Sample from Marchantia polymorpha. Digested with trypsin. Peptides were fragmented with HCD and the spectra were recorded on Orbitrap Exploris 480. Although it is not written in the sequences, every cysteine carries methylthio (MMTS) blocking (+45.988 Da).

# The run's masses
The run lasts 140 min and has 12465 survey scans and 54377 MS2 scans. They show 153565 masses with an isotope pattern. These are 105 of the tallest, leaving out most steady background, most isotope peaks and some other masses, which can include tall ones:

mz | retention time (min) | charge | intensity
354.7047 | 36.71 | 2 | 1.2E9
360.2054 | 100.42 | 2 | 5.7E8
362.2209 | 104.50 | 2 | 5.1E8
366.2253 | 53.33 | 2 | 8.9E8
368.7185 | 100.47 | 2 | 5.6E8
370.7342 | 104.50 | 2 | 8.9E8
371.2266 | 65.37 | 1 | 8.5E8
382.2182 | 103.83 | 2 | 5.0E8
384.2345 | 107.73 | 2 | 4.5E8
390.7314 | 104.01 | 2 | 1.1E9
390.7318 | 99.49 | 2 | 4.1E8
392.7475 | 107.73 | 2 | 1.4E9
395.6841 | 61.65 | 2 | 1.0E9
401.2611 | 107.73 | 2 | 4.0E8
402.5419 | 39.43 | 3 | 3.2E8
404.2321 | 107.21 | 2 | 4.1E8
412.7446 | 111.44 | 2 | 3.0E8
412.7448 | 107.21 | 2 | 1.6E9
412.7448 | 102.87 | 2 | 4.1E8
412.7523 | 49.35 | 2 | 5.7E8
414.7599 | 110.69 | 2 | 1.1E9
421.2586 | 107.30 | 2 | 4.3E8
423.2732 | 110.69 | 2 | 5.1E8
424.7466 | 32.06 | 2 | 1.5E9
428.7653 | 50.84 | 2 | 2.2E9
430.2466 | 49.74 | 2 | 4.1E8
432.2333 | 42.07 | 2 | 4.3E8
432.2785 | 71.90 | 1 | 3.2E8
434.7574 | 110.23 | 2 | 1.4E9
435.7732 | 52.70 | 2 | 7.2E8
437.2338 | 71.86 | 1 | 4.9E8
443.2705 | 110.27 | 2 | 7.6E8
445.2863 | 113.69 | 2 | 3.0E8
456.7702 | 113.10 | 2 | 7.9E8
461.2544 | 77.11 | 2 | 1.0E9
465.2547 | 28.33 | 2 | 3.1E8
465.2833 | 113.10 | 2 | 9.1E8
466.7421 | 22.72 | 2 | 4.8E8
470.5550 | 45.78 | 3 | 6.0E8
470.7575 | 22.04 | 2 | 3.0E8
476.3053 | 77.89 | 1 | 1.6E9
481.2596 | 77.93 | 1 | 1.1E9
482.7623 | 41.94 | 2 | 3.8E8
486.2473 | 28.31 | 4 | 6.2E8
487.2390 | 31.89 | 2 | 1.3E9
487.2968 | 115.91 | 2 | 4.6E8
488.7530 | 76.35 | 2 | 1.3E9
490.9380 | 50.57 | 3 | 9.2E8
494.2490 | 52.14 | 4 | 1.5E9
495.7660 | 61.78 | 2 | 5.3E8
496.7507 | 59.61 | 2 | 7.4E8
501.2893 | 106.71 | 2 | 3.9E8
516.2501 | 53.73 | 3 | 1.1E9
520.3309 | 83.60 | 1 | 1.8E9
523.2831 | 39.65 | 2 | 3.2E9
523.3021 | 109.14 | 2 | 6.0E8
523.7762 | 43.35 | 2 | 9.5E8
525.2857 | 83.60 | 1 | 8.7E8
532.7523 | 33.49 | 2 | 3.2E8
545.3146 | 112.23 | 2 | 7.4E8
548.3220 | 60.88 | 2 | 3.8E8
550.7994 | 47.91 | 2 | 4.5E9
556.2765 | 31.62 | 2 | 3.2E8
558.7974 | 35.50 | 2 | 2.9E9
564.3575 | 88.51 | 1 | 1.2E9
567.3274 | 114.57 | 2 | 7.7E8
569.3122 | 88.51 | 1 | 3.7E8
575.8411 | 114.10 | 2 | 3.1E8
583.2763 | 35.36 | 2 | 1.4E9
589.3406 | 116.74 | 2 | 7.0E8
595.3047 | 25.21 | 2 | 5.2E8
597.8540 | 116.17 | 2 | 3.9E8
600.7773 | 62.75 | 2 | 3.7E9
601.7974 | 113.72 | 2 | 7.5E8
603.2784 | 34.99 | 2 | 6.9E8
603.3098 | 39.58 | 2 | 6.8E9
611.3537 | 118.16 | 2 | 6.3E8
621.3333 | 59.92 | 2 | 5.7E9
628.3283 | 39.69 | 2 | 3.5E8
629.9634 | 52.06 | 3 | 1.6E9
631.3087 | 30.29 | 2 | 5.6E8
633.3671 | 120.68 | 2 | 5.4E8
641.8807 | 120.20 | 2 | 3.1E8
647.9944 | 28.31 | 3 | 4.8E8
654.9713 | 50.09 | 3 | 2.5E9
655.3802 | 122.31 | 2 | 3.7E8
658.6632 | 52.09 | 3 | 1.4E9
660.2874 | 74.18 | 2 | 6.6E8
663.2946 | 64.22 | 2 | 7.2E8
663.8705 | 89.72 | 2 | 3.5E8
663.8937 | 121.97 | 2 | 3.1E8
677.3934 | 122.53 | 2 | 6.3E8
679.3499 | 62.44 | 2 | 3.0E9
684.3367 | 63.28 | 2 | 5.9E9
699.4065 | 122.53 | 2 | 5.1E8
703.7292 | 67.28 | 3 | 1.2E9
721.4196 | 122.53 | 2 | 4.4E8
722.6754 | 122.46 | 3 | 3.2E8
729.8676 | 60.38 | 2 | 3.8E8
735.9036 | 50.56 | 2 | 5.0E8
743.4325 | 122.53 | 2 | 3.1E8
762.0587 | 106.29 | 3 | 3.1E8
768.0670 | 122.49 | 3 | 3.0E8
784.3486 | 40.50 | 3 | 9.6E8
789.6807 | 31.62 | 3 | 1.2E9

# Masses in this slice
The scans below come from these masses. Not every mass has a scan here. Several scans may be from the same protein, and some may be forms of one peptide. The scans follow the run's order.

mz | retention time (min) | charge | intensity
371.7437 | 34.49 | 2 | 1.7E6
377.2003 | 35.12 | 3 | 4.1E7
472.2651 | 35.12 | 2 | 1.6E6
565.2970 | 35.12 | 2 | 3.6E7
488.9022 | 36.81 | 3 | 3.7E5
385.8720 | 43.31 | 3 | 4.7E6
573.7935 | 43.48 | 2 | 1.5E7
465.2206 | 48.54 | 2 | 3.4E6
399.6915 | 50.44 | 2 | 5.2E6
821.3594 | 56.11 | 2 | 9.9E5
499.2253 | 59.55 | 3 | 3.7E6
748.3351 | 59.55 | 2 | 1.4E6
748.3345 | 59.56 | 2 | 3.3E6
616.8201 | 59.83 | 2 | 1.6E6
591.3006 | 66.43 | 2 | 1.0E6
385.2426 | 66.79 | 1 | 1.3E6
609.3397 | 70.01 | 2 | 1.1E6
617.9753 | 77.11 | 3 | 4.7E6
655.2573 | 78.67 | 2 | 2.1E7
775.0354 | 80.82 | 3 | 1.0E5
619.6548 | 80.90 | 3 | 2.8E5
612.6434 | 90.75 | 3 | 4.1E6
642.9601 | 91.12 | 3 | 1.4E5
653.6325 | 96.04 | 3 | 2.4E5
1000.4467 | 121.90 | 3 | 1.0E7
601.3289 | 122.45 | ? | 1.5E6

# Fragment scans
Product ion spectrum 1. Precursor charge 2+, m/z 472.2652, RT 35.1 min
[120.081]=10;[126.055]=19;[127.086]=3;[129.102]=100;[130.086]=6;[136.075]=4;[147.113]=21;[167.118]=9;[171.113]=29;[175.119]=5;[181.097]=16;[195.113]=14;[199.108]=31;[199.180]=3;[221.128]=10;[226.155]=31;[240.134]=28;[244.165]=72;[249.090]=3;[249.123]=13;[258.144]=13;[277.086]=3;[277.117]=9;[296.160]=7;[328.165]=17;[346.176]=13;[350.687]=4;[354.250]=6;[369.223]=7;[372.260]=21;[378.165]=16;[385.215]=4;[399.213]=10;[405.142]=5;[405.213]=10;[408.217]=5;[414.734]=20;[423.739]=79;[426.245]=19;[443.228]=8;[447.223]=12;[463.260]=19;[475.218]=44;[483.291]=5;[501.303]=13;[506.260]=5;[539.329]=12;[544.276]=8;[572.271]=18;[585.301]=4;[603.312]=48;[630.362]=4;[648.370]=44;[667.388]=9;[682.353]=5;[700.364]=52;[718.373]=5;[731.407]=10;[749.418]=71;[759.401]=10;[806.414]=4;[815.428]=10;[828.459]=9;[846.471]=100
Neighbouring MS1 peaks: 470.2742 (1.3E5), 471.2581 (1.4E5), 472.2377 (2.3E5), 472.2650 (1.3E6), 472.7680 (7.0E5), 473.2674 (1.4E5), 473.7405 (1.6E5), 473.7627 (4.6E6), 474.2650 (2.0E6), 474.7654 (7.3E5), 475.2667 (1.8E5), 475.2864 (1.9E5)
Candidate: PPTFEKPK
Probability: 99%
From: Ribulose bisphosphate carboxylase/oxygenase activase, chloroplastic (AXG93_3242s1460, A0A176WIP6)
Peaks accounted for:
ion	m/z
F immonium	120.081
y(1)-H2O+	129.102
y(1)-NH3+	130.086
y(1)+	147.113
a(2)+	167.118
internal PT-CO	171.113
internal PT-H2O	181.097
b(2)+	195.113
internal PT	199.108
internal TF-CO	221.128
y(2)-H2O+	226.155
internal EK-H2O	240.134
y(2)+	244.165
internal TF	249.123
internal EK	258.144
internal FE	277.117
b(3)+	296.160
internal PTF-H2O	328.165
internal PTF	346.176
b(6)++	350.687
y(3)-H2O+	354.250
y(3)+	372.260
internal TFE	378.165
b(7)++	399.213
internal FEK	405.213
y(7)-H2O++	414.734
y(7)++	423.739
b(4)+	443.228
precursor-H2O++	463.260
internal PTFE	475.218
y(4)-H2O+	483.291
y(4)+	501.303
internal TFEK	506.260
a(5)+	544.276
b(5)+	572.271
internal PTFEK	603.312
y(5)-H2O+	630.362
y(5)+	648.370
b(6)-H2O+	682.353
b(6)+	700.364
y(6)-H2O+	731.407
y(6)+	749.418
y(7)-H2O+	828.459
y(7)+	846.471

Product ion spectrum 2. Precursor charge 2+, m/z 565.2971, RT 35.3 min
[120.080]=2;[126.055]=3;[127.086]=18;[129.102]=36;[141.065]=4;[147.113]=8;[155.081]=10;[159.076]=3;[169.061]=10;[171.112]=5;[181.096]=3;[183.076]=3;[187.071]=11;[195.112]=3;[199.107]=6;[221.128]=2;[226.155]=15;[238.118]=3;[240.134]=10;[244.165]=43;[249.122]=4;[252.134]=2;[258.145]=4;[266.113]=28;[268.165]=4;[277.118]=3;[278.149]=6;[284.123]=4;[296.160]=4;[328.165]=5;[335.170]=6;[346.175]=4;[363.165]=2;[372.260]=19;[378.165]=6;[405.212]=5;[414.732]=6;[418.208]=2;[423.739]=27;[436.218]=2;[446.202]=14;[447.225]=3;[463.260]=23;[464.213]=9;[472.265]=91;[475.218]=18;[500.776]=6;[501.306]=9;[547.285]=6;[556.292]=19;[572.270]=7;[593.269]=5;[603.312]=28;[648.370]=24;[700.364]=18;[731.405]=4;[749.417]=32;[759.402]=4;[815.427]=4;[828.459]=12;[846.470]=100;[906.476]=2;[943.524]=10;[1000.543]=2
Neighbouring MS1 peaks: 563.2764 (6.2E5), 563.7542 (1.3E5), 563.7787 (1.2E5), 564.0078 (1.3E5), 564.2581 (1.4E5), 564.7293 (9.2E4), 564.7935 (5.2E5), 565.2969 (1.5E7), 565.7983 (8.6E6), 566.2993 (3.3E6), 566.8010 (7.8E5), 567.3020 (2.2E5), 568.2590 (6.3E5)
Relative to scan 1, this peptide measures about 186.06 Da heavier. The two peak together, so the shorter may have broken off the longer in the ion source. Shared peaks include that scan's y(1)+, y(2)+, y(3)+, y(4)+, y(5)+, y(6)+, y(7)+ and y(7)++.
Candidate: EGPPTFEKPK
Probability: 99%
From: Ribulose bisphosphate carboxylase/oxygenase activase, chloroplastic (AXG93_3242s1460, A0A176WIP6)
Peaks accounted for:
ion	m/z
F immonium	120.080
internal GP-CO	127.086
y(1)-H2O+	129.102
y(1)+	147.113
internal GP	155.081
a(2)+	159.076
b(2)-H2O+	169.061
internal PT-CO	171.112
internal PT-H2O	181.096
b(2)+	187.071
internal PP	195.112
internal PT	199.107
internal TF-CO	221.128
y(2)-H2O+	226.155
internal EK-H2O	240.134
y(2)+	244.165
internal TF	249.122
internal GPP	252.134
internal EK	258.145
b(3)-H2O+	266.113
internal FE	277.118
internal PPT-H2O	278.149
b(3)+	284.123
internal PPT	296.160
internal PTF-H2O	328.165
internal PTF	346.175
b(4)-H2O+	363.165
y(3)+	372.260
internal TFE	378.165
internal FEK	405.212
y(7)-H2O++	414.732
y(7)++	423.739
y(8)-H2O++	463.260
b(5)-H2O+	464.213
y(8)++	472.265
internal PTFE	475.218
y(9)++	500.776
y(4)+	501.306
precursor-H2O++	556.292
internal PPTFE	572.270
internal PTFEK	603.312
y(5)+	648.370
internal PPTFEK	700.364
y(6)-H2O+	731.405
y(6)+	749.417
y(7)-H2O+	828.459
y(7)+	846.470
y(8)+	943.524
y(9)+	1000.543

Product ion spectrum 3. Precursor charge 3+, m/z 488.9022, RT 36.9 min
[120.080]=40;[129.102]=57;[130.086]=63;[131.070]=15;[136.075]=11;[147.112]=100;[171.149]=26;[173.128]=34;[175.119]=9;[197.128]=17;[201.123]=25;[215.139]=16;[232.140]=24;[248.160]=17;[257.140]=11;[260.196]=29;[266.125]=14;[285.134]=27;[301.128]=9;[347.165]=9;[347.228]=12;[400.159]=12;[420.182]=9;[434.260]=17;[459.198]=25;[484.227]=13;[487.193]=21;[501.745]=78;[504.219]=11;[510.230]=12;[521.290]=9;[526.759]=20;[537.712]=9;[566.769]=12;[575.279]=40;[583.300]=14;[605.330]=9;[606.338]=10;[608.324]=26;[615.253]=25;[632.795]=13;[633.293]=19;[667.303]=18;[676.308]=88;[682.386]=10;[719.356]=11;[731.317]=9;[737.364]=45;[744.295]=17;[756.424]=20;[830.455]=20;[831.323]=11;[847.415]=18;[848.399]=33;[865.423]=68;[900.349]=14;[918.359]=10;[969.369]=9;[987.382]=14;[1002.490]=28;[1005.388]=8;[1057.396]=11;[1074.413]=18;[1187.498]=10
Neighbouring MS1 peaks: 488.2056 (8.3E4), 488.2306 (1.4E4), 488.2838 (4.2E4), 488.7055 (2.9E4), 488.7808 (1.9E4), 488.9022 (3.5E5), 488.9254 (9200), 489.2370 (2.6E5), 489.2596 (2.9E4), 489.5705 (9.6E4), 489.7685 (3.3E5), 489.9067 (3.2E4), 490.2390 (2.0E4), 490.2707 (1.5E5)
Candidate: ISDFHQESSSSLK
Probability: 99%
From: FAT domain-containing protein (AXG93_1783s1070, A0A176VBU2)
Peaks accounted for:
ion	m/z
F immonium	120.080
y(1)-H2O+	129.102
y(1)-NH3+	130.086
y(1)+	147.112
a(2)+	173.128
b(2)+	201.123
internal FH-CO	257.140
y(2)+	260.196
internal HQ	266.125
internal FH	285.134
y(3)+	347.228
internal DFH	400.159
y(4)+	434.260
internal SDFH	487.193
y(9)++	501.745
y(5)+	521.290
y(10)-NH3++	566.769
y(10)++	575.279
y(6)+	608.324
y(11)++	632.795
y(11)++ 13C	633.293
y(12)-H2O++	667.303
y(12)++	676.308
y(7)-H2O+	719.356
y(7)+	737.364
y(8)-H2O+	847.415
y(8)-NH3+	848.399
y(8)+	865.423
y(9)+	1002.490
b(11)-H2O+	1187.498

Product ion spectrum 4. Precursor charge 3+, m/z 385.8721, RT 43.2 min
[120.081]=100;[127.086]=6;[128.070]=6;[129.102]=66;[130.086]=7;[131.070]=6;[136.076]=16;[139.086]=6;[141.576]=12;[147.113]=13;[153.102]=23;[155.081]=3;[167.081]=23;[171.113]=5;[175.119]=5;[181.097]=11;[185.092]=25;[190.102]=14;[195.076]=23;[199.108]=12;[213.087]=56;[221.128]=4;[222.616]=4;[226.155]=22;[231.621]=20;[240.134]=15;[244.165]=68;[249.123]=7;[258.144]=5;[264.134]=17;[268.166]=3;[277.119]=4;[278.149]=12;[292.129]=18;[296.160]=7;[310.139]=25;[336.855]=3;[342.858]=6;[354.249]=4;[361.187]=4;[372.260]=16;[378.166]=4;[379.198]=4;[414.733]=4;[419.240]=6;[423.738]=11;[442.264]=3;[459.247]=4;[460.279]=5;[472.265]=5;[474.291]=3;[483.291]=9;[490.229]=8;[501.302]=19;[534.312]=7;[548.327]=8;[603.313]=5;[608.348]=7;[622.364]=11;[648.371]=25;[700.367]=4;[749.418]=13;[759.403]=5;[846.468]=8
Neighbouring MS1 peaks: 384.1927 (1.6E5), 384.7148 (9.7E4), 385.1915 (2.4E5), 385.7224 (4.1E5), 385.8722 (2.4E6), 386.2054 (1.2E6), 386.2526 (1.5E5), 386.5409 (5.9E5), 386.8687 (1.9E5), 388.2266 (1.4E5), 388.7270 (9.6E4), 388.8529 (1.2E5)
Compared with scan 2, this peptide measures about 26.01 Da heavier. Shared peaks include that scan's y(2)+, y(3)+, y(4)+, y(5)+, y(6)+, y(7)+, y(7)++ and y(8)++. Moved by the same mass: that scan's b(2)+ to 213.087, b(3)+ to 310.139.
Candidate: [Delta:H(2)C(2)]-EGPPTFEKPK
Probability: 60%
From: Ribulose bisphosphate carboxylase/oxygenase activase, chloroplastic (AXG93_3242s1460, A0A176WIP6), if the peptide is right
Peaks accounted for:
ion	m/z
F immonium	120.081
internal GP-CO	127.086
a(1)+	128.070
y(1)-H2O+	129.102
y(1)-NH3+	130.086
y(1)+	147.113
internal GP	155.081
internal PT-CO	171.113
internal PT-H2O	181.097
a(2)+	185.092
b(2)-H2O+	195.076
internal PT	199.108
b(2)+	213.087
internal TF-CO	221.128
y(2)-H2O+	226.155
internal EK-H2O	240.134
y(2)+	244.165
internal TF	249.123
internal EK	258.144
internal FE	277.119
internal PPT-H2O	278.149
b(3)-H2O+	292.129
internal PPT	296.160
b(3)+	310.139
y(3)-H2O+	354.249
y(3)+	372.260
internal TFE	378.166
y(7)-H2O++	414.733
y(7)++	423.738
y(8)++	472.265
y(4)-H2O+	483.291
b(5)-H2O+	490.229
y(4)+	501.302
internal PTFEK	603.313
y(5)+	648.371
internal PPTFEK	700.367
y(6)+	749.418
y(7)+	846.468

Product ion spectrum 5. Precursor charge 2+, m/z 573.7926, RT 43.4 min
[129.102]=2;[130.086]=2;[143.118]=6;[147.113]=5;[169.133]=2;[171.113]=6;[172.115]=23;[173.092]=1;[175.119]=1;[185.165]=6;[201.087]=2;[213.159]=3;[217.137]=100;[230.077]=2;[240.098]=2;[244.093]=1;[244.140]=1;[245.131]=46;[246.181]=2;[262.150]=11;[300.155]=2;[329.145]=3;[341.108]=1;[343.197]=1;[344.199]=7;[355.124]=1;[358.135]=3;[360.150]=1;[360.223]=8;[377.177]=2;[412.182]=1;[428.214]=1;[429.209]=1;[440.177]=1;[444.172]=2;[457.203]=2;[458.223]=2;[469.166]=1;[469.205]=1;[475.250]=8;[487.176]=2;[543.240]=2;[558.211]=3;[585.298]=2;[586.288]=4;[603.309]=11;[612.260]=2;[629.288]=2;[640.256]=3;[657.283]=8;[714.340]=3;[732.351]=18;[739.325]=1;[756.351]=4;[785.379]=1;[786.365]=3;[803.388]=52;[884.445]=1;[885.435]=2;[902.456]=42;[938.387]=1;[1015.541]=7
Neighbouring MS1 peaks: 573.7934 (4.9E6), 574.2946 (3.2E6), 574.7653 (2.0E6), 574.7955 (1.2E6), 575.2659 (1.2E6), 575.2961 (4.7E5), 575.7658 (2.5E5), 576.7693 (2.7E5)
Candidate: MLVAEQDNVK
Probability: 99%
From: Ribulose bisphosphate carboxylase/oxygenase activase, chloroplastic (AXG93_3242s1460, A0A176WIP6)
Peaks accounted for:
ion	m/z
y(1)-H2O+	129.102
y(1)-NH3+	130.086
internal VA-CO	143.118
y(1)+	147.113
internal VA	171.113
internal AE-CO	173.092
internal LV-CO	185.165
internal AE	201.087
internal LV	213.159
a(2)+	217.137
internal DN	230.077
internal QD	244.093
b(2)+	245.131
y(2)+	246.181
internal VAE	300.155
internal AEQ	329.145
y(3)-NH3+	343.197
b(3)+	344.199
internal QDN	358.135
y(3)+	360.223
internal VAEQ	428.214
internal AEQD	444.172
internal QDNV	457.203
y(4)-NH3+	458.223
y(4)+	475.250
internal EQDN	487.176
y(5)-H2O+	585.298
y(5)-NH3+	586.288
y(5)+	603.309
y(6)-H2O+	714.340
y(6)+	732.351
y(7)-H2O+	785.379
y(7)-NH3+	786.365
y(7)+	803.388
y(8)-H2O+	884.445
y(8)-NH3+	885.435
y(8)+	902.456
y(9)+	1015.541

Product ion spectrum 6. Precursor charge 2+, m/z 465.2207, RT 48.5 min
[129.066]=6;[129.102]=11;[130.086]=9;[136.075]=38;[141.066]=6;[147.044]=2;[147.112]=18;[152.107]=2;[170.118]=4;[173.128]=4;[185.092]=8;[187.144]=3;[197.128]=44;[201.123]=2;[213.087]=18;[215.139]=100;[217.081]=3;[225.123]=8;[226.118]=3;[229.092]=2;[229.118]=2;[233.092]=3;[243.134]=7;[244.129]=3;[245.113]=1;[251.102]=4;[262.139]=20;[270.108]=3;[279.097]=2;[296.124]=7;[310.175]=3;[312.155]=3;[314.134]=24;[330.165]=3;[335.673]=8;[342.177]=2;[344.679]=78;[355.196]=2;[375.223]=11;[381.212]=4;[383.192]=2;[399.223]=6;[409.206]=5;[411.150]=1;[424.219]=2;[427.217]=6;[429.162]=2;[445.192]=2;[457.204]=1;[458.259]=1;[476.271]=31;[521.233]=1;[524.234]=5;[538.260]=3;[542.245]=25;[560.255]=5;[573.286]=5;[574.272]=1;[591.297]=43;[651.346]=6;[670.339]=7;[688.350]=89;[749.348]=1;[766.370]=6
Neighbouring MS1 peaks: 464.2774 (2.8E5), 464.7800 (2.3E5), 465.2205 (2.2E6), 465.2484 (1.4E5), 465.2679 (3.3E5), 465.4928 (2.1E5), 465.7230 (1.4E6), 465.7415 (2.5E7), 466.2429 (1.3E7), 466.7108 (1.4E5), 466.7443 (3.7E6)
Candidate: YDLNNYK
Probability: 90%
From: Thiamine thiazole synthase, chloroplastic (THI1, A0A176WS53)
Peaks accounted for:
ion	m/z
y(1)-H2O+	129.102
y(1)-NH3+	130.086
Y immonium	136.075
y(1)+	147.112
a(2)+	251.102
b(2)+	279.097
y(2)+	310.175
y(3)+	424.219
y(4)-NH3+	521.233
y(4)+	538.260
y(5)+	651.346
y(6)-NH3+	749.348
y(6)+	766.370
Probable second peptide in the scan: ELPDTLDK, 2+, precursor 465.74. Ions: b(2)+ 243.134, y(2)+ 262.139, y(3)+ 375.223, y(4)+ 476.271, y(5)+ 591.297, y(6)+ 688.350

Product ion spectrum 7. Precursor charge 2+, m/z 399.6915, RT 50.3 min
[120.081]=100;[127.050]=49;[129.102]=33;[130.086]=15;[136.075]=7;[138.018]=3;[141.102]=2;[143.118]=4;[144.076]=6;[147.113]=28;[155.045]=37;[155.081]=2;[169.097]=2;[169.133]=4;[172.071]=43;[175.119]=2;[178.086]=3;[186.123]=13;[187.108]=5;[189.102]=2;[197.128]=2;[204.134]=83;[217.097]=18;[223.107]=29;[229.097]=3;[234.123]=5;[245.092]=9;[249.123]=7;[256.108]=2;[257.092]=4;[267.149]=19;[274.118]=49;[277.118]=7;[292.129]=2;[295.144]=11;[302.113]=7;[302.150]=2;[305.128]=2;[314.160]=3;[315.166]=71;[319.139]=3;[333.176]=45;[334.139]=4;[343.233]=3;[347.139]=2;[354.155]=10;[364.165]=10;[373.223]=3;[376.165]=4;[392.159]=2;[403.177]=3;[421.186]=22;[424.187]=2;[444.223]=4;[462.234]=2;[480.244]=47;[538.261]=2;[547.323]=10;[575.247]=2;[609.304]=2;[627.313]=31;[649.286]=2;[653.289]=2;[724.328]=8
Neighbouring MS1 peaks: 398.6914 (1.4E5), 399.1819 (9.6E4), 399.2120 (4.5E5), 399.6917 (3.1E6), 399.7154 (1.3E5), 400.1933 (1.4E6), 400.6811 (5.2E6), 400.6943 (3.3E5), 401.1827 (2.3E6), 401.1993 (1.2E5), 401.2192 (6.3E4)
Candidate: GNFFEGK
Probability: 99%
From: Ribulose bisphosphate carboxylase/oxygenase activase, chloroplastic (AXG93_3242s1460, A0A176WIP6)
Peaks accounted for:
ion	m/z
F immonium	120.081
y(1)-H2O+	129.102
y(1)-NH3+	130.086
a(2)+	144.076
y(1)+	147.113
b(2)-NH3+	155.045
b(2)+	172.071
y(2)-H2O+	186.123
y(2)-NH3+	187.108
y(2)+	204.134
internal FE-CO	249.123
internal FF-CO	267.149
internal FE	277.118
internal FF	295.144
b(3)-NH3+	302.113
y(5)++	314.160
y(3)-H2O+	315.166
b(3)+	319.139
y(3)+	333.176
internal FEG	334.139
internal FFE	424.187
y(4)-H2O+	462.234
y(4)+	480.244
y(5)-H2O+	609.304
y(5)+	627.313
y(6)-NH3+	724.328

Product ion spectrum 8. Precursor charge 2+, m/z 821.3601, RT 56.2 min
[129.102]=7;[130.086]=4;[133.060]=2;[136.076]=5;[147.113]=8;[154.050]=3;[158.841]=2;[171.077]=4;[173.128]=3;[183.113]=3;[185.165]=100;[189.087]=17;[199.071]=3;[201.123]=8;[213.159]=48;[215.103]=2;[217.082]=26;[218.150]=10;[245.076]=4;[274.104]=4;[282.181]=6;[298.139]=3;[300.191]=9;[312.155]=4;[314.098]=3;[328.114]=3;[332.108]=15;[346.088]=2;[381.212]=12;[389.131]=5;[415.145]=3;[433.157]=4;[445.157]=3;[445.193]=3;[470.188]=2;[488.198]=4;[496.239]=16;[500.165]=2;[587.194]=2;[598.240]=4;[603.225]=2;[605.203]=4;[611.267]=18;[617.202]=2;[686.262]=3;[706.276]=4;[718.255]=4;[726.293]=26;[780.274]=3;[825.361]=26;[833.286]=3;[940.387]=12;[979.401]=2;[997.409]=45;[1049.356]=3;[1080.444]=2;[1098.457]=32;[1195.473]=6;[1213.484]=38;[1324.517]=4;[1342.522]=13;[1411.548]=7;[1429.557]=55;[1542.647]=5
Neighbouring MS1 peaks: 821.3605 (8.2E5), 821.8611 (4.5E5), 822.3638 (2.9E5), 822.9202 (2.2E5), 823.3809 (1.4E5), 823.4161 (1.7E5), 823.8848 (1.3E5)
Candidate: VLSEDTGDVDDDYAK
Probability: 99%
From: FAT domain-containing protein (AXG93_1783s1070, A0A176VBU2)
Peaks accounted for:
ion	m/z
y(1)-H2O+	129.102
y(1)-NH3+	130.086
Y immonium	136.076
y(1)+	147.113
a(2)+	185.165
internal SE-CO	189.087
internal SE-H2O	199.071
y(2)-NH3+	201.123
b(2)+	213.159
internal DV	215.103
internal SE	217.082
y(2)+	218.150
internal ED	245.076
internal DTG	274.104
b(3)-H2O+	282.181
b(3)+	300.191
internal SED-H2O	314.098
internal SED	332.108
internal DDD	346.088
y(3)+	381.212
internal DTGD	389.131
internal SEDT	433.157
internal DVDD	445.157
internal LSED	445.193
y(4)+	496.239
y(11)-H2O++	598.240
y(5)+	611.267
y(13)-H2O++	706.276
y(6)+	726.293
y(7)+	825.361
y(8)+	940.387
y(9)-H2O+	979.401
y(9)+	997.409
y(10)-H2O+	1080.444
y(10)+	1098.457
y(11)-H2O+	1195.473
y(11)+	1213.484
y(12)-H2O+	1324.517
y(12)+	1342.522
y(13)-H2O+	1411.548
y(13)+	1429.557
y(14)+	1542.647

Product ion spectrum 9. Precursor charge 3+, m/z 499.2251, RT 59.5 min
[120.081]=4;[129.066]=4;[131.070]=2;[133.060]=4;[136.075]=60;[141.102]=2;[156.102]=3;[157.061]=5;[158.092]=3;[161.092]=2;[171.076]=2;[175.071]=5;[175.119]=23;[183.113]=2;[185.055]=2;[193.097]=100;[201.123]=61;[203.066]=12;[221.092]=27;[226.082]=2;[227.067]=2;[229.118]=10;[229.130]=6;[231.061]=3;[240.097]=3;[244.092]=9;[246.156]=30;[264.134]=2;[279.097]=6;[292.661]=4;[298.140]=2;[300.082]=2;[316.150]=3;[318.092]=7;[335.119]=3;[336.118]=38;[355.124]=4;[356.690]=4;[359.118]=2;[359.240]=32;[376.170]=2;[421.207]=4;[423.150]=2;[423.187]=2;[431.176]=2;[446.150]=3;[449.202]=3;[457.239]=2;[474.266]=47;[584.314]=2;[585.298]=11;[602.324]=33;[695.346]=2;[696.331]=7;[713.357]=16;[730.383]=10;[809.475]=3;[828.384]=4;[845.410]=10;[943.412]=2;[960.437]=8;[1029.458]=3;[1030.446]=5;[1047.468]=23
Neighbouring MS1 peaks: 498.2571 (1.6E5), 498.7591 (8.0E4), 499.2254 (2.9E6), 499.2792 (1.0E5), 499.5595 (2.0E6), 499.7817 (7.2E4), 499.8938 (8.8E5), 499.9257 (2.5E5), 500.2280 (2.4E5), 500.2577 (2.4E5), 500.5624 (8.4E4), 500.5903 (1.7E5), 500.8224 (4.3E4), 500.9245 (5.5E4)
Candidate: GYDISDDQQDIAR
Probability: 99%
From: Ribulose bisphosphate carboxylase/oxygenase activase, chloroplastic (AXG93_3242s1460, A0A176WIP6)
Peaks accounted for:
ion	m/z
Y immonium	136.075
y(1)-NH3+	158.092
internal SD-CO	175.071
y(1)+	175.119
internal IS-H2O	183.113
internal SD-H2O	185.055
a(2)+	193.097
internal IS	201.123
internal SD	203.066
b(2)+	221.092
internal DI	229.118
y(2)-NH3+	229.130
internal DD	231.061
internal DQ	244.092
y(2)+	246.156
internal YD	279.097
y(5)-H2O++	292.661
internal DIS-H2O	298.140
internal SDD-H2O	300.082
internal DIS	316.150
internal SDD	318.092
b(3)+	336.118
y(6)-H2O++	356.690
internal DDQ	359.118
y(3)+	359.240
a(4)+	421.207
internal DISD	431.176
internal SDDQ	446.150
b(4)+	449.202
y(4)-NH3+	457.239
y(4)+	474.266
y(5)-H2O+	584.314
y(5)-NH3+	585.298
y(5)+	602.324
y(6)-NH3+	713.357
y(6)+	730.383
y(7)-NH3+	828.384
y(7)+	845.410
y(8)-NH3+	943.412
y(8)+	960.437
y(9)-H2O+	1029.458
y(9)-NH3+	1030.446
y(9)+	1047.468

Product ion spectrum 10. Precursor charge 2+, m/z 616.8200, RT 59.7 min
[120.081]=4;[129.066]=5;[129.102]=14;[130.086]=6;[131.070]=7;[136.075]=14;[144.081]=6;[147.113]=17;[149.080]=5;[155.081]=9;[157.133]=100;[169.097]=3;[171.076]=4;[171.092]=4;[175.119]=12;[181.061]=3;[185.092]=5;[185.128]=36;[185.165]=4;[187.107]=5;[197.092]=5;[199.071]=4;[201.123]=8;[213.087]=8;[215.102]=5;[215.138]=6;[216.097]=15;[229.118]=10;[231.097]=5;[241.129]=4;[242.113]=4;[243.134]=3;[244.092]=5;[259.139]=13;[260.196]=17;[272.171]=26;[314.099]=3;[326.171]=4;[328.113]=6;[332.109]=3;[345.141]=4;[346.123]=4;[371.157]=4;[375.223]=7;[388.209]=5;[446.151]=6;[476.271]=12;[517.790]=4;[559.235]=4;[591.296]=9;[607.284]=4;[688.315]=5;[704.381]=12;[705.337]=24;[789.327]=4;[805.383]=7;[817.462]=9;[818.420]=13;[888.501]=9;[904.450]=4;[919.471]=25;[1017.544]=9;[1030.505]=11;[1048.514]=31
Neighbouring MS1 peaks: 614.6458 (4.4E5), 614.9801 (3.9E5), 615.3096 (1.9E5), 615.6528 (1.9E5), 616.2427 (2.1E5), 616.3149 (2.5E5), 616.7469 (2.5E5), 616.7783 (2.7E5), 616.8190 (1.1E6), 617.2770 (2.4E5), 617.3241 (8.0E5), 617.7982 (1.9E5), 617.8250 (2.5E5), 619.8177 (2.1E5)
Candidate: AIETLNDTDLK
Probability: 99%
From: RRM domain-containing protein (AXG93_154s1260, A0A176VJX5)
Peaks accounted for:
ion	m/z
y(1)-H2O+	129.102
y(1)-NH3+	130.086
y(1)+	147.113
a(2)+	157.133
b(2)+	185.128
internal DL-CO	201.123
internal ET-H2O	213.087
internal TL	215.138
internal DL	229.118
internal ET	231.097
internal IE	243.134
y(2)+	260.196
internal DTD-H2O	314.099
internal DTD	332.109
y(3)+	375.223
internal NDTD	446.151
y(4)+	476.271
y(5)+	591.296
y(6)-NH3+	688.315
y(6)+	705.337
y(7)+	818.420
y(8)+	919.471
y(9)-H2O+	1030.505
y(9)+	1048.514
Probable second peptide in the scan: TNEALSEEVLK, 2+, precursor 616.82. Ions: b(2)+ 216.097, b(3)+ 345.141, y(6)+ 704.381, y(7)+ 817.462, y(8)+ 888.501, y(9)+ 1017.544

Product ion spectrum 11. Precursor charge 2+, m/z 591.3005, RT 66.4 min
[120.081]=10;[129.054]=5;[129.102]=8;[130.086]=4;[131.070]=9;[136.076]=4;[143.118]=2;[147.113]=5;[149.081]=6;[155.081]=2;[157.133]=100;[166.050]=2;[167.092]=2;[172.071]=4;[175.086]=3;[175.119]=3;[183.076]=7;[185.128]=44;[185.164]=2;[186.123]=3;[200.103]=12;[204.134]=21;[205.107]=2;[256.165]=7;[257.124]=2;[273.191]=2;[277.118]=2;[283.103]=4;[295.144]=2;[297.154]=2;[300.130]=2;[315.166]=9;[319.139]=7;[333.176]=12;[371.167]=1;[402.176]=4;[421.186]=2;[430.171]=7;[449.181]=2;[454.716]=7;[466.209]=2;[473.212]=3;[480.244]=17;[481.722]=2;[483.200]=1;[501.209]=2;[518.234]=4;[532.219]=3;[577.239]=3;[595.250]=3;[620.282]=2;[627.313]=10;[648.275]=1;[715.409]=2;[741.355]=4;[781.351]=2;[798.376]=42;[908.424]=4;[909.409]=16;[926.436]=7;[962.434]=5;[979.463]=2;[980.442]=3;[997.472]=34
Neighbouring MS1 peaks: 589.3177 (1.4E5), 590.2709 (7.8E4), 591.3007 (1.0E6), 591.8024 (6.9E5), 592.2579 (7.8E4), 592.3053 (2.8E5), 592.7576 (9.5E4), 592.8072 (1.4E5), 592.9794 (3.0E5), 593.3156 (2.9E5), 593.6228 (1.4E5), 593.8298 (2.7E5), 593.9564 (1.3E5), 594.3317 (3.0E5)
Relative to scan 7, this peptide measures about 383.22 Da heavier. Recurring here: scan 7's y(1)+, y(2)+, y(3)+, y(4)+ and y(5)+.
Candidate: AIAQGNFFEGK
Probability: 99%
From: Ribulose bisphosphate carboxylase/oxygenase activase, chloroplastic (AXG93_3242s1460, A0A176WIP6)
Peaks accounted for:
ion	m/z
F immonium	120.081
y(1)-H2O+	129.102
y(1)-NH3+	130.086
y(1)+	147.113
a(2)+	157.133
internal GN	172.071
b(2)+	185.128
y(2)-H2O+	186.123
internal AQ	200.103
y(2)+	204.134
b(3)+	256.165
internal AQG	257.124
internal FE	277.118
internal FF	295.144
internal QGN	300.130
y(3)-H2O+	315.166
internal GNF	319.139
y(3)+	333.176
internal AQGN	371.167
y(8)-H2O++	454.716
internal GNFF	466.209
y(4)+	480.244
y(5)+	627.313
y(6)+	741.355
y(7)-NH3+	781.351
y(7)+	798.376
y(8)-H2O+	908.424
y(8)-NH3+	909.409
y(8)+	926.436
y(9)-H2O+	979.463
y(9)-NH3+	980.442
y(9)+	997.472

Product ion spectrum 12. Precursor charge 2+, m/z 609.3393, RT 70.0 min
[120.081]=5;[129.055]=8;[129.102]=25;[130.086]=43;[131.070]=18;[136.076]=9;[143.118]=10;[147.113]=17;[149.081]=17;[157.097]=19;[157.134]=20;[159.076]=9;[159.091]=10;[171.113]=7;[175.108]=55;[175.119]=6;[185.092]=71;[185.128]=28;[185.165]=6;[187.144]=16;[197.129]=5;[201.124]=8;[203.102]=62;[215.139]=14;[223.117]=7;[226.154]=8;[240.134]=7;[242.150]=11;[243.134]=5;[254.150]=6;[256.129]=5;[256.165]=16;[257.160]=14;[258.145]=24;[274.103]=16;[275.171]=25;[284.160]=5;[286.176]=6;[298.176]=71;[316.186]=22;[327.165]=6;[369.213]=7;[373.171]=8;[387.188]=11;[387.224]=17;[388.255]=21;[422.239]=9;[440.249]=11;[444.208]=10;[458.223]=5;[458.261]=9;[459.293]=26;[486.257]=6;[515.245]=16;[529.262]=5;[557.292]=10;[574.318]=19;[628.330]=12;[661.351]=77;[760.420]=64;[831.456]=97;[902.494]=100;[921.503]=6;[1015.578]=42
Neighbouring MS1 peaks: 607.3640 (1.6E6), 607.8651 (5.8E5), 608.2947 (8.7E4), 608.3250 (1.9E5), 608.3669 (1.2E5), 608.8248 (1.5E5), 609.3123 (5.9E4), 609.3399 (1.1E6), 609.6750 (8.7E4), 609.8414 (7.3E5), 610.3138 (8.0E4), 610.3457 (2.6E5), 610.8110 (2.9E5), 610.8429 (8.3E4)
Candidate: TTLAAVSDALQK
Probability: 99%
From: Enhancer of mRNA-decapping protein 4 C-terminal domain-containing protein (AXG93_4421s1190, A0A176WFF4)
Peaks accounted for:
ion	m/z
y(1)-H2O+	129.102
y(1)-NH3+	130.086
internal AV-CO	143.118
y(1)+	147.113
internal LA-CO	157.134
internal AV	171.113
a(2)+	175.108
b(2)-H2O+	185.092
internal LA	185.128
internal TL-CO	187.144
internal TL-H2O	197.129
b(2)+	203.102
internal TL	215.139
internal LQ	242.150
internal LAA	256.165
y(2)-H2O+	257.160
y(2)-NH3+	258.145
internal SDA	274.103
y(2)+	275.171
internal TLA	286.176
b(3)-H2O+	298.176
b(3)+	316.186
b(4)-H2O+	369.213
internal AVSD	373.171
internal SDAL	387.188
b(4)+	387.224
y(3)+	388.255
b(5)-H2O+	440.249
b(5)+	458.261
y(4)+	459.293
y(5)-NH3+	557.292
y(5)+	574.318
y(6)+	661.351
y(7)+	760.420
y(8)+	831.456
y(9)+	902.494
y(10)+	1015.578

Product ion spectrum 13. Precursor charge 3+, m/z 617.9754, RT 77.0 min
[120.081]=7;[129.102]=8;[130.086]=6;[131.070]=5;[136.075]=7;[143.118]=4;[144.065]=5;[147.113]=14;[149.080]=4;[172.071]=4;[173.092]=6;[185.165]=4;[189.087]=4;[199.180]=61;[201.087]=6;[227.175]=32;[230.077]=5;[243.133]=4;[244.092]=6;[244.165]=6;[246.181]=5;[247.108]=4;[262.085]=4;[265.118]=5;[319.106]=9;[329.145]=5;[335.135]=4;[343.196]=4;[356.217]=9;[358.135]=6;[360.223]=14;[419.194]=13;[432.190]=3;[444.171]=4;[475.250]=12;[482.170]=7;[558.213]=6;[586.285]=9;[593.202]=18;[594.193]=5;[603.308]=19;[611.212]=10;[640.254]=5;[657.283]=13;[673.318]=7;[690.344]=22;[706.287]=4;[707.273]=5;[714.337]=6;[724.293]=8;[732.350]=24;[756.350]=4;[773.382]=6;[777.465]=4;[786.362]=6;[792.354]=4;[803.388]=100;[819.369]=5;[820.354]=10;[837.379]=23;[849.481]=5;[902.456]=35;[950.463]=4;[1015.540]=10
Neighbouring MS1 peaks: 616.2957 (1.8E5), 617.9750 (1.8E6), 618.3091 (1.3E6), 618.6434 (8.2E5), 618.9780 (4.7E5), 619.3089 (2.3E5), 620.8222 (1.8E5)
Relative to scan 5, this peptide measures about 705.33 Da heavier. Recurring here: that scan's y(2)+, y(3)+, y(4)+, y(5)+, y(6)+, y(7)+, y(8)+ and y(9)+. Shifted by that mass: scan 5's b(2)+ to 950.463 (b(8)+ here).
Candidate: LLEYGNM[Oxidation]LVAEQDNVK
Probability: 99%
From: Ribulose bisphosphate carboxylase/oxygenase activase, chloroplastic (AXG93_3242s1460, A0A176WIP6)
Peaks accounted for:
ion	m/z
y(1)-H2O+	129.102
y(1)-NH3+	130.086
Y immonium	136.075
y(1)+	147.113
internal GN	172.071
internal AE-CO	173.092
a(2)+	199.180
internal AE	201.087
b(2)+	227.175
internal DN	230.077
internal LE	243.133
internal QD	244.092
y(2)+	246.181
internal NM[Oxidation]	262.085
internal GNM[Oxidation]	319.106
internal AEQ	329.145
internal YGN	335.135
y(3)-NH3+	343.196
b(3)+	356.217
internal QDN	358.135
y(3)+	360.223
internal GNM[Oxidation]L	432.190
internal AEQD	444.171
y(4)+	475.250
internal YGNM[Oxidation]	482.170
y(5)-NH3+	586.285
y(5)+	603.308
b(6)-NH3+	673.318
b(6)+	690.344
y(6)-H2O+	714.337
y(6)+	732.350
b(7)-CH4SO+	773.382
y(7)-NH3+	786.362
y(7)+	803.388
b(7)-H2O+	819.369
b(7)-NH3+	820.354
b(7)+	837.379
y(8)+	902.456
b(8)+	950.463
y(9)+	1015.540

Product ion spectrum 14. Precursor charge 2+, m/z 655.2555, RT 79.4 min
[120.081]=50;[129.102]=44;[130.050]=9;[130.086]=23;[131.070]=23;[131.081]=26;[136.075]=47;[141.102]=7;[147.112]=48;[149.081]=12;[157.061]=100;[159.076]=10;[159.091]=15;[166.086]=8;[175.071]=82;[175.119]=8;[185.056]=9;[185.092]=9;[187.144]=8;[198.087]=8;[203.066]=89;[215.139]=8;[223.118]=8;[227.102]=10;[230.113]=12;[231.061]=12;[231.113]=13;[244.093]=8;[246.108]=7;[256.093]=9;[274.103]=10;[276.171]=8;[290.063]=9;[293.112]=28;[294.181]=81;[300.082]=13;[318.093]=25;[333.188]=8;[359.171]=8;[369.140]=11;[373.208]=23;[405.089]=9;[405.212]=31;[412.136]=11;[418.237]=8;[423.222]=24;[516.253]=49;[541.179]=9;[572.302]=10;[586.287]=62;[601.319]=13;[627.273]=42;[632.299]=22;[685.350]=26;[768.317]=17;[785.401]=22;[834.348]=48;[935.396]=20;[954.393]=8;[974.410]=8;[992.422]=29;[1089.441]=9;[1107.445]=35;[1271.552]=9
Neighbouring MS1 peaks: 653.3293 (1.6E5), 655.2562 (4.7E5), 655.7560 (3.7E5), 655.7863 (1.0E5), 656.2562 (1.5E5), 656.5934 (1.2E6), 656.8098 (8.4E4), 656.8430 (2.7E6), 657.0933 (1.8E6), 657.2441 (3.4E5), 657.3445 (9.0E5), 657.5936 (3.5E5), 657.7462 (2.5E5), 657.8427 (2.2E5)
Candidate: SDDGTCVYEFK
Probability: 99%
From: Ribulose bisphosphate carboxylase/oxygenase activase, chloroplastic (AXG93_3242s1460, A0A176WIP6)
Peaks accounted for:
ion	m/z
F immonium	120.081
y(1)-H2O+	129.102
y(1)-NH3+	130.086
internal GT-CO	131.081
Y immonium	136.075
y(1)+	147.112
internal GT	159.076
a(2)+	175.071
b(2)-H2O+	185.056
b(2)+	203.066
internal DD	231.061
internal DGT-H2O	256.093
internal DGT	274.103
y(2)-H2O+	276.171
internal YE	293.112
y(2)+	294.181
b(3)-H2O+	300.082
b(3)+	318.093
y(3)-H2O+	405.212
internal CVY	412.136
y(3)+	423.222
internal CVYE	541.179
y(4)+	586.287
y(5)+	685.350
y(6)+	834.348
y(7)+	935.396
y(8)-H2O+	974.410
y(8)+	992.422
y(9)-H2O+	1089.441
y(9)+	1107.445

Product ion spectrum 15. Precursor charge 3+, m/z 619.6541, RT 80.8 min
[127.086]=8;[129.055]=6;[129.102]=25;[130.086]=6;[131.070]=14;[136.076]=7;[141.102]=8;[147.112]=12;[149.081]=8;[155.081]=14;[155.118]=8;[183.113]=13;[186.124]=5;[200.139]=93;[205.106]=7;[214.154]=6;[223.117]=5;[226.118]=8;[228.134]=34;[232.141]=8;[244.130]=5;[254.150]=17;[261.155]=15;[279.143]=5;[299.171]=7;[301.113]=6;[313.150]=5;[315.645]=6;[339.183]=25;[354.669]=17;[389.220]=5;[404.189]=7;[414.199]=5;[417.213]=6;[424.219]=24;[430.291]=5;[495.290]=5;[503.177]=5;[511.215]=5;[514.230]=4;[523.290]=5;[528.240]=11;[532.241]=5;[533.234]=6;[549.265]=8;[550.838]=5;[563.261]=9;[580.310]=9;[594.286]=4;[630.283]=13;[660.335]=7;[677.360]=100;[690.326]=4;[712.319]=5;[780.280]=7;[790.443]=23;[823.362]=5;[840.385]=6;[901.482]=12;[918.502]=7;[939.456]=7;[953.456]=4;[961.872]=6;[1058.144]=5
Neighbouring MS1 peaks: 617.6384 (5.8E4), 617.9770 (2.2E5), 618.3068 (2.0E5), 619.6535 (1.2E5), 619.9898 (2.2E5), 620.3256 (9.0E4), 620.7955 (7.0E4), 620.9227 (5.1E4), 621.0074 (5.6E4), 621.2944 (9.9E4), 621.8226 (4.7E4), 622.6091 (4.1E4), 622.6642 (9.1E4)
Candidate: NIADNPTNVQLPGVYNK
Probability: 99%
From: Ribulose bisphosphate carboxylase/oxygenase activase, chloroplastic (AXG93_3242s1460, A0A176WIP6)
Peaks accounted for:
ion	m/z
internal PG-CO	127.086
y(1)-H2O+	129.102
y(1)-NH3+	130.086
Y immonium	136.076
y(1)+	147.112
internal PG	155.081
a(2)+	200.139
b(2)+	228.134
y(2)-NH3+	244.130
internal PGV	254.150
y(2)+	261.155
b(3)+	299.171
internal ADN	301.113
internal NPT	313.150
y(6)++	339.183
b(4)+	414.199
internal PGVY	417.213
y(3)+	424.219
b(5)-NH3+	511.215
y(4)+	523.290
b(5)+	528.240
y(5)+	580.310
y(6)-NH3+	660.335
y(6)+	677.360
y(7)+	790.443
b(8)-NH3+	823.362
b(8)+	840.385
y(8)-NH3+	901.482
y(8)+	918.502
b(9)+	939.456

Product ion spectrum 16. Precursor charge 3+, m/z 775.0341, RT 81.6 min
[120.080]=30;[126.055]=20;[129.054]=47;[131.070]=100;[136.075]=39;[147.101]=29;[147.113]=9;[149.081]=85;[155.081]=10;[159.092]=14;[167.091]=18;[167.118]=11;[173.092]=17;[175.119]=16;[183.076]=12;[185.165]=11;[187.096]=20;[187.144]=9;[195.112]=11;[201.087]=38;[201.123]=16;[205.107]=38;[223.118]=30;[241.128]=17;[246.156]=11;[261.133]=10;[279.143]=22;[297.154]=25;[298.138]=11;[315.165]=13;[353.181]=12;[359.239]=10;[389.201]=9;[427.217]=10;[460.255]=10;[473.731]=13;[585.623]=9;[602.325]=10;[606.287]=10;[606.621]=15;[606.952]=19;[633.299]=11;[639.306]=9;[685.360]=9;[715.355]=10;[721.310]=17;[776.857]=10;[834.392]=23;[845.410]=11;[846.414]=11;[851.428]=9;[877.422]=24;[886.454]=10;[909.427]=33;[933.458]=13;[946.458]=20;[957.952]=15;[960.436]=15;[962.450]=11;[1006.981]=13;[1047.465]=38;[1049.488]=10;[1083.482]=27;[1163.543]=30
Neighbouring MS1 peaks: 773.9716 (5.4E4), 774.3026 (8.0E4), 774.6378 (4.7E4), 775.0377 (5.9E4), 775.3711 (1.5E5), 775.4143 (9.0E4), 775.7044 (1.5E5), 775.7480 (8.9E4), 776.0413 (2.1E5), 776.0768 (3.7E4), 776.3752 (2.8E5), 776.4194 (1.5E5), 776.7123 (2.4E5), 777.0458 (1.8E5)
Candidate: VDRW[Oxidation]AALGYDISDDQQDIAR
Probability: 35%
From: Ribulose bisphosphate carboxylase/oxygenase activase, chloroplastic (AXG93_3242s1460, A0A176WIP6), if the peptide is right
Peaks accounted for:
ion	m/z
Y immonium	136.075
W immonium	159.092
y(1)+	175.119
y(2)+	246.156
y(3)+	359.239
y(5)+	602.325
b(6)+	715.355
y(7)+	845.410
y(7)+ 13C	846.414
y(8)+	960.436
y(9)+	1047.465
b(10)+	1163.543

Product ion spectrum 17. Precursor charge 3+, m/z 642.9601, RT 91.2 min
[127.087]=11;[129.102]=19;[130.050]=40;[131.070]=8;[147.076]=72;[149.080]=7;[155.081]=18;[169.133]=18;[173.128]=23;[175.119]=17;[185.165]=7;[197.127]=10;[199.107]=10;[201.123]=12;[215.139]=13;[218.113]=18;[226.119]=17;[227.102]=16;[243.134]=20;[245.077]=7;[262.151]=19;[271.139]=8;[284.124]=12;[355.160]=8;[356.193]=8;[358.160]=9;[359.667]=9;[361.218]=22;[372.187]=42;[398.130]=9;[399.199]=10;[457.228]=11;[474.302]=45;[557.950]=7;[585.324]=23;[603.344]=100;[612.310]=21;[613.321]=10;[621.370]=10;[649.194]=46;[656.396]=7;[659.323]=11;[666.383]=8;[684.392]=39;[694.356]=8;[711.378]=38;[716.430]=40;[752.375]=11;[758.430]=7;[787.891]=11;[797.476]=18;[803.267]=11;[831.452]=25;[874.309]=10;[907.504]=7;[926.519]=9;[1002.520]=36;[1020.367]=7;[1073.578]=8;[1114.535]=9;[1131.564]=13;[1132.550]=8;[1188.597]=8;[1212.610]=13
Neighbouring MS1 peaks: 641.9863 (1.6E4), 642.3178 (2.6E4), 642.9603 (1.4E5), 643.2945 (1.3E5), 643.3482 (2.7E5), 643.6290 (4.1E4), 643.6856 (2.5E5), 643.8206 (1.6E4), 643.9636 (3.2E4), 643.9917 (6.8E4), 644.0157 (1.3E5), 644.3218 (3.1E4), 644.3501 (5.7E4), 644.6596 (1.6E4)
Candidate: AAQQVNVPVPEGCTDPGAQ
Probability: 90%
From: Ribulose bisphosphate carboxylase/oxygenase activase, chloroplastic (AXG93_3242s1460, A0A176WIP6)
Peaks accounted for:
ion	m/z
y(1)-NH3+	130.050
y(1)+	147.076
y(2)+	218.113
internal PGA	226.119
b(3)+	271.139
internal PEG	284.124
y(4)-NH3+	355.160
internal QQV	356.193
y(4)+	372.187
b(4)+	399.199
b(6)+	612.310
internal PEGCTD	649.194
b(7)-NH3+	694.356
b(7)+	711.378
b(9)+	907.504
y(10)+	1020.367

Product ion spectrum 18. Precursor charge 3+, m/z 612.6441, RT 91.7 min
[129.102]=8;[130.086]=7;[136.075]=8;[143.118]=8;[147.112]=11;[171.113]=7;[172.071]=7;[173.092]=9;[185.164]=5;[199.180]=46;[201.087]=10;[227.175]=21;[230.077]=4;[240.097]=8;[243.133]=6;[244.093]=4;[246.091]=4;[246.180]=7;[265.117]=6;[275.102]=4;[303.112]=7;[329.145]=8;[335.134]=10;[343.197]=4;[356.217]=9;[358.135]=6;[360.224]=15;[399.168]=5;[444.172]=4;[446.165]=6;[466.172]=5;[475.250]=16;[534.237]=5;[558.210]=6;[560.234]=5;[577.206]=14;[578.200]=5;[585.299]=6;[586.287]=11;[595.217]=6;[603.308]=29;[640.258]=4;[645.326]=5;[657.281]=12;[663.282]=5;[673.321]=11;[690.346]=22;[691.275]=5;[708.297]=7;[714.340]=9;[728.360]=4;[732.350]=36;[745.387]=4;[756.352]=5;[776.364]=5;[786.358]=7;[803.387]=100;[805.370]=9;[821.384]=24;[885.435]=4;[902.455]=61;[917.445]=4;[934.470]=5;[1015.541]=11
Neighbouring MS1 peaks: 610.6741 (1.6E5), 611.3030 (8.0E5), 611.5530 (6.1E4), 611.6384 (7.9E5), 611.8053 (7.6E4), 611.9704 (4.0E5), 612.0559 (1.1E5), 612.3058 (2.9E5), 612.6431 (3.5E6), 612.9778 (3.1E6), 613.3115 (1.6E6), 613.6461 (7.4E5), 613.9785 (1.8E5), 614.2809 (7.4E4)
Relative to scan 13, this peptide measures about 15.99 Da lighter. Recurring here: that scan's y(2)+, y(3)+, y(4)+, y(5)+, y(6)+, y(7)+, y(8)+ and y(9)+. Shifted by that mass: scan 13's b(7)+ to 821.384, b(8)+ to 934.470.
Candidate: LLEYGNMLVAEQDNVK
Probability: 99%
From: Ribulose bisphosphate carboxylase/oxygenase activase, chloroplastic (AXG93_3242s1460, A0A176WIP6)
Peaks accounted for:
ion	m/z
y(1)-H2O+	129.102
y(1)-NH3+	130.086
Y immonium	136.075
internal VA-CO	143.118
y(1)+	147.112
internal VA	171.113
internal GN	172.071
internal AE-CO	173.092
a(2)+	199.180
internal AE	201.087
b(2)+	227.175
internal DN	230.077
internal LE	243.133
internal QD	244.093
internal NM	246.091
y(2)+	246.180
internal GNM	303.112
internal AEQ	329.145
internal YGN	335.134
y(3)-NH3+	343.197
b(3)+	356.217
internal QDN	358.135
y(3)+	360.224
internal AEQD	444.172
internal YGNM	466.172
y(4)+	475.250
y(5)-H2O+	585.299
y(5)-NH3+	586.287
y(5)+	603.308
b(6)-NH3+	673.321
b(6)+	690.346
y(6)-H2O+	714.340
y(6)+	732.350
y(7)-NH3+	786.358
y(7)+	803.387
b(7)+	821.384
y(8)-NH3+	885.435
y(8)+	902.455
b(8)-NH3+	917.445
b(8)+	934.470
y(9)+	1015.541

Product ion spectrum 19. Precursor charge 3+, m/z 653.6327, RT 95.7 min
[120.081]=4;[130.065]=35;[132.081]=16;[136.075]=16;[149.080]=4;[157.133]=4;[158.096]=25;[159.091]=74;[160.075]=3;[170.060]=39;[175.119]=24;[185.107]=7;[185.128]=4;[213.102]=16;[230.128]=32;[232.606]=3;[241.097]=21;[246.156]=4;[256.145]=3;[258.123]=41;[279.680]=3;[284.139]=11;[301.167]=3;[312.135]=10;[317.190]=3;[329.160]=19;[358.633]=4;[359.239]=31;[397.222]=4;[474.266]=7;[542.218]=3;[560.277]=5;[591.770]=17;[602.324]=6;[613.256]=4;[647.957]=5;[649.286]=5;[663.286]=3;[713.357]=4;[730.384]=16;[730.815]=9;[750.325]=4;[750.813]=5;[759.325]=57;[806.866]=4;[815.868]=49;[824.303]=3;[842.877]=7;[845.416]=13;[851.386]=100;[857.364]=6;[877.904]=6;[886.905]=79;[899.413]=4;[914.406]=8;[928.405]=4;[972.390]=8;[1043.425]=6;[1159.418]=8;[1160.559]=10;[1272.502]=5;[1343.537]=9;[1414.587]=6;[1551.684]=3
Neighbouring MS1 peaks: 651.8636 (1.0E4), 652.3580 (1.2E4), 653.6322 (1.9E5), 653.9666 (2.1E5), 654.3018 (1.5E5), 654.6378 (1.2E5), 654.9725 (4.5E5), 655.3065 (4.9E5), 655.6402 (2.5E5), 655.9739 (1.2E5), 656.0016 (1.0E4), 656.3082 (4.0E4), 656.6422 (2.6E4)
Against scan 9, the neutral mass is about 463.22 Da heavier. The peaks in common include scan 9's y(1)+, y(2)+, y(3)+, y(4)+, y(5)+, y(6)+ and y(7)+.
Candidate: WAALGYDISDDQQDIAR and a sodium ion in place of a proton (+21.982 Da), position not fixed by the fragments
Probability: 90%
From: Ribulose bisphosphate carboxylase/oxygenase activase, chloroplastic (AXG93_3242s1460, A0A176WIP6)
Peaks accounted for:
ion	m/z
Y immonium	136.075
internal AL-CO	157.133
W immonium	159.091
y(1)+	175.119
internal AL	185.128
a(2)+	230.128
y(2)+	246.156
b(2)+	258.123
a(3)+	301.167
b(3)+	329.160
y(3)+	359.239
y(4)+	474.266
y(10)++	591.770
y(5)+	602.324
precursor-NH3+++	647.957
y(11)++	649.286
y(6)-NH3+	713.357
y(6)+	730.384
y(12)++	730.815
y(13)-H2O++	750.325
y(13)-NH3++	750.813
y(13)++	759.325
y(14)-H2O++	806.866
y(14)++	815.868
y(15)-NH3++	842.877
y(7)+	845.416
y(15)++	851.386
y(16)-H2O++	877.904
y(16)++	886.905

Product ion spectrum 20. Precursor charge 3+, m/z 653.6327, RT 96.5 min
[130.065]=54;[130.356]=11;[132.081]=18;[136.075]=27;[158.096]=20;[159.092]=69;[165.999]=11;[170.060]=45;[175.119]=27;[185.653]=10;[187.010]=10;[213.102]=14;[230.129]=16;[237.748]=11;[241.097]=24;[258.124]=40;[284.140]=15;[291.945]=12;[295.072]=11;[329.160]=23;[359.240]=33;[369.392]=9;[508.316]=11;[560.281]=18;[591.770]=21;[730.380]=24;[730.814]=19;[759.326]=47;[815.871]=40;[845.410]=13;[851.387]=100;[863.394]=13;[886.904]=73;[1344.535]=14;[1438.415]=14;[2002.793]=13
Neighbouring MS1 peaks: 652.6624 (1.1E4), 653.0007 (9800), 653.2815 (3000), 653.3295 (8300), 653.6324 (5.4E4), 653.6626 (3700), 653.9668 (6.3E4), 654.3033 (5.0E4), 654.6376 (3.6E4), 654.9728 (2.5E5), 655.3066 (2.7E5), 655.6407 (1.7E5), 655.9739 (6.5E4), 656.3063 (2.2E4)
The same precursor as scan 19. Shared peaks include scan 19's y(6)+, y(7)+, y(10)++, y(12)++, y(13)++, y(14)++, y(15)++ and y(16)++.
Candidate: WAALGYDISDDQQDIAR + a sodium ion in place of a proton (+21.982 Da) (site open)
Probability: 90%
From: Ribulose bisphosphate carboxylase/oxygenase activase, chloroplastic (AXG93_3242s1460, A0A176WIP6)
Peaks accounted for:
ion	m/z
Y immonium	136.075
W immonium	159.092
y(1)+	175.119
a(2)+	230.129
b(2)+	258.124
b(3)+	329.160
y(3)+	359.240
y(10)++	591.770
y(6)+	730.380
y(12)++	730.814
y(13)++	759.326
y(14)++	815.871
y(7)+	845.410
y(15)++	851.387
y(16)++	886.904

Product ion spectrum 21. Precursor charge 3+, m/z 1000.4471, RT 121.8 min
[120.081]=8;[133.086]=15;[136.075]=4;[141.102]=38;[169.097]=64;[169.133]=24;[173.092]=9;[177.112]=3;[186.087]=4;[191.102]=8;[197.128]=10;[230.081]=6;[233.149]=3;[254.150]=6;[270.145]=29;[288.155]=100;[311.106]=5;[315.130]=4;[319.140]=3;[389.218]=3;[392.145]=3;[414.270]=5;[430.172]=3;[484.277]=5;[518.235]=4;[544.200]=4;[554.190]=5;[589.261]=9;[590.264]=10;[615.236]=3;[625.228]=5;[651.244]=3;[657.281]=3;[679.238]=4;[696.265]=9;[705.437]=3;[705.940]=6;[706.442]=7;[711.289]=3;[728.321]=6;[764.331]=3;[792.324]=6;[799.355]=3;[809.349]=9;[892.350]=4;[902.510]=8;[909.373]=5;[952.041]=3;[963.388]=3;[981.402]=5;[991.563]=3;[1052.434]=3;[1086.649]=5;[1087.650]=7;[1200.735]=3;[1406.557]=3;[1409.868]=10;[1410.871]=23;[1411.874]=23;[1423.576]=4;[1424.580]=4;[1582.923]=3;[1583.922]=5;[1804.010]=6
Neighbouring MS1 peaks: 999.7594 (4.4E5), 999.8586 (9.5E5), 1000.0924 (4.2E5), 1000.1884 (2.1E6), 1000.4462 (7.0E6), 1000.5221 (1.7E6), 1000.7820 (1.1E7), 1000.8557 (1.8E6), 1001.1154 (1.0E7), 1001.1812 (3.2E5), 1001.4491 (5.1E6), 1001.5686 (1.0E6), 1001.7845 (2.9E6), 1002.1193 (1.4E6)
Candidate: YM[Oxidation]NEAALGDANADAIAQGNFFEDAPVPAT
Probability: 90%
From: a variant or close relative of Ribulose bisphosphate carboxylase/oxygenase activase, chloroplastic (AXG93_3242s1460, A0A176WIP6)
Peaks accounted for:
ion	m/z
F immonium	120.081
Y immonium	136.075
y(2)-H2O+	173.092
y(2)+	191.102
y(3)-H2O+	270.145
y(3)+	288.155
b(2)+	311.106
internal NEA	315.130
internal GNF	319.140
internal FED	392.145
y(5)+	484.277
b(4)+	554.190
b(5)+	625.228
b(6)-NH3+	679.238
b(6)+	696.265
b(7)-NH3+	792.324
b(7)+	809.349
b(9)-H2O+	963.388
b(9)+	981.402
b(10)+	1052.434
b(14)-NH3+	1406.557
b(14)+	1423.576
b(14)+ 13C	1424.580

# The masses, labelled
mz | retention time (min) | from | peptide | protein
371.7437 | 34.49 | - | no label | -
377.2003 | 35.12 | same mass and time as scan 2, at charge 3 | EGPPTFEKPK | Ribulose bisphosphate carboxylase/oxygenase activase, chloroplastic (A0A176WIP6)
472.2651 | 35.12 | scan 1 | PPTFEKPK | Ribulose bisphosphate carboxylase/oxygenase activase, chloroplastic (A0A176WIP6)
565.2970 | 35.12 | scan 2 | EGPPTFEKPK | Ribulose bisphosphate carboxylase/oxygenase activase, chloroplastic (A0A176WIP6)
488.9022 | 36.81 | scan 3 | ISDFHQESSSSLK | FAT domain-containing protein (A0A176VBU2)
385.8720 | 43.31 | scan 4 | [Delta:H(2)C(2)]-EGPPTFEKPK (uncertain) | Ribulose bisphosphate carboxylase/oxygenase activase, chloroplastic (A0A176WIP6), if the peptide is right
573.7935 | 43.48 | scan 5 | MLVAEQDNVK | Ribulose bisphosphate carboxylase/oxygenase activase, chloroplastic (A0A176WIP6)
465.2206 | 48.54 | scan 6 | YDLNNYK | THI1
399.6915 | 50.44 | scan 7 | GNFFEGK | Ribulose bisphosphate carboxylase/oxygenase activase, chloroplastic (A0A176WIP6)
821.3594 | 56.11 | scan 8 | VLSEDTGDVDDDYAK | FAT domain-containing protein (A0A176VBU2)
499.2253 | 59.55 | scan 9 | GYDISDDQQDIAR | Ribulose bisphosphate carboxylase/oxygenase activase, chloroplastic (A0A176WIP6)
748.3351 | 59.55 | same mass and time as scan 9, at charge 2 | GYDISDDQQDIAR | Ribulose bisphosphate carboxylase/oxygenase activase, chloroplastic (A0A176WIP6)
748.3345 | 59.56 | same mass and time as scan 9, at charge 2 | GYDISDDQQDIAR | Ribulose bisphosphate carboxylase/oxygenase activase, chloroplastic (A0A176WIP6)
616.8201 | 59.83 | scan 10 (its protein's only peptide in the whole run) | AIETLNDTDLK | RRM domain-containing protein (A0A176VJX5) (rests on one peptide)
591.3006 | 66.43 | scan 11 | AIAQGNFFEGK | Ribulose bisphosphate carboxylase/oxygenase activase, chloroplastic (A0A176WIP6)
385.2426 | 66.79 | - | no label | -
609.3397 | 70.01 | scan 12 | TTLAAVSDALQK | Enhancer of mRNA-decapping protein 4 C-terminal domain-containing protein (A0A176WFF4)
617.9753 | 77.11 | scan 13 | LLEYGNM[Oxidation]LVAEQDNVK | Ribulose bisphosphate carboxylase/oxygenase activase, chloroplastic (A0A176WIP6)
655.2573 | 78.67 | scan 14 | SDDGTCVYEFK | Ribulose bisphosphate carboxylase/oxygenase activase, chloroplastic (A0A176WIP6)
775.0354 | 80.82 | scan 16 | VDRW[Oxidation]AALGYDISDDQQDIAR (only a guess) | Ribulose bisphosphate carboxylase/oxygenase activase, chloroplastic (A0A176WIP6), if the peptide is right
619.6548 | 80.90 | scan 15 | NIADNPTNVQLPGVYNK | Ribulose bisphosphate carboxylase/oxygenase activase, chloroplastic (A0A176WIP6)
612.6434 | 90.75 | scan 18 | LLEYGNMLVAEQDNVK | Ribulose bisphosphate carboxylase/oxygenase activase, chloroplastic (A0A176WIP6)
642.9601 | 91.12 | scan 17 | AAQQVNVPVPEGCTDPGAQ | Ribulose bisphosphate carboxylase/oxygenase activase, chloroplastic (A0A176WIP6)
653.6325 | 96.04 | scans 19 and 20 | WAALGYDISDDQQDIAR + a sodium ion in place of a proton (+21.982 Da) (site open) | Ribulose bisphosphate carboxylase/oxygenase activase, chloroplastic (A0A176WIP6)
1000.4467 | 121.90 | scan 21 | YM[Oxidation]NEAALGDANADAIAQGNFFEDAPVPAT | a variant or close relative of Ribulose bisphosphate carboxylase/oxygenase activase, chloroplastic (A0A176WIP6)
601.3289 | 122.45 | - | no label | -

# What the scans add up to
- Scans 1, 2, 5, 7, 9, 11, 13, 14, 15, 17, 18, 19, 20 and 21: 12 peptides of Ribulose bisphosphate carboxylase/oxygenase activase, chloroplastic (AXG93_3242s1460, A0A176WIP6) or of its close relatives. Scans 4 and 16 may belong here too.
- Scans 3 and 8: 2 peptides of FAT domain-containing protein (AXG93_1783s1070, A0A176VBU2). These scans cover residues 2897-2911 and 3574-3586 of its 3695 residues.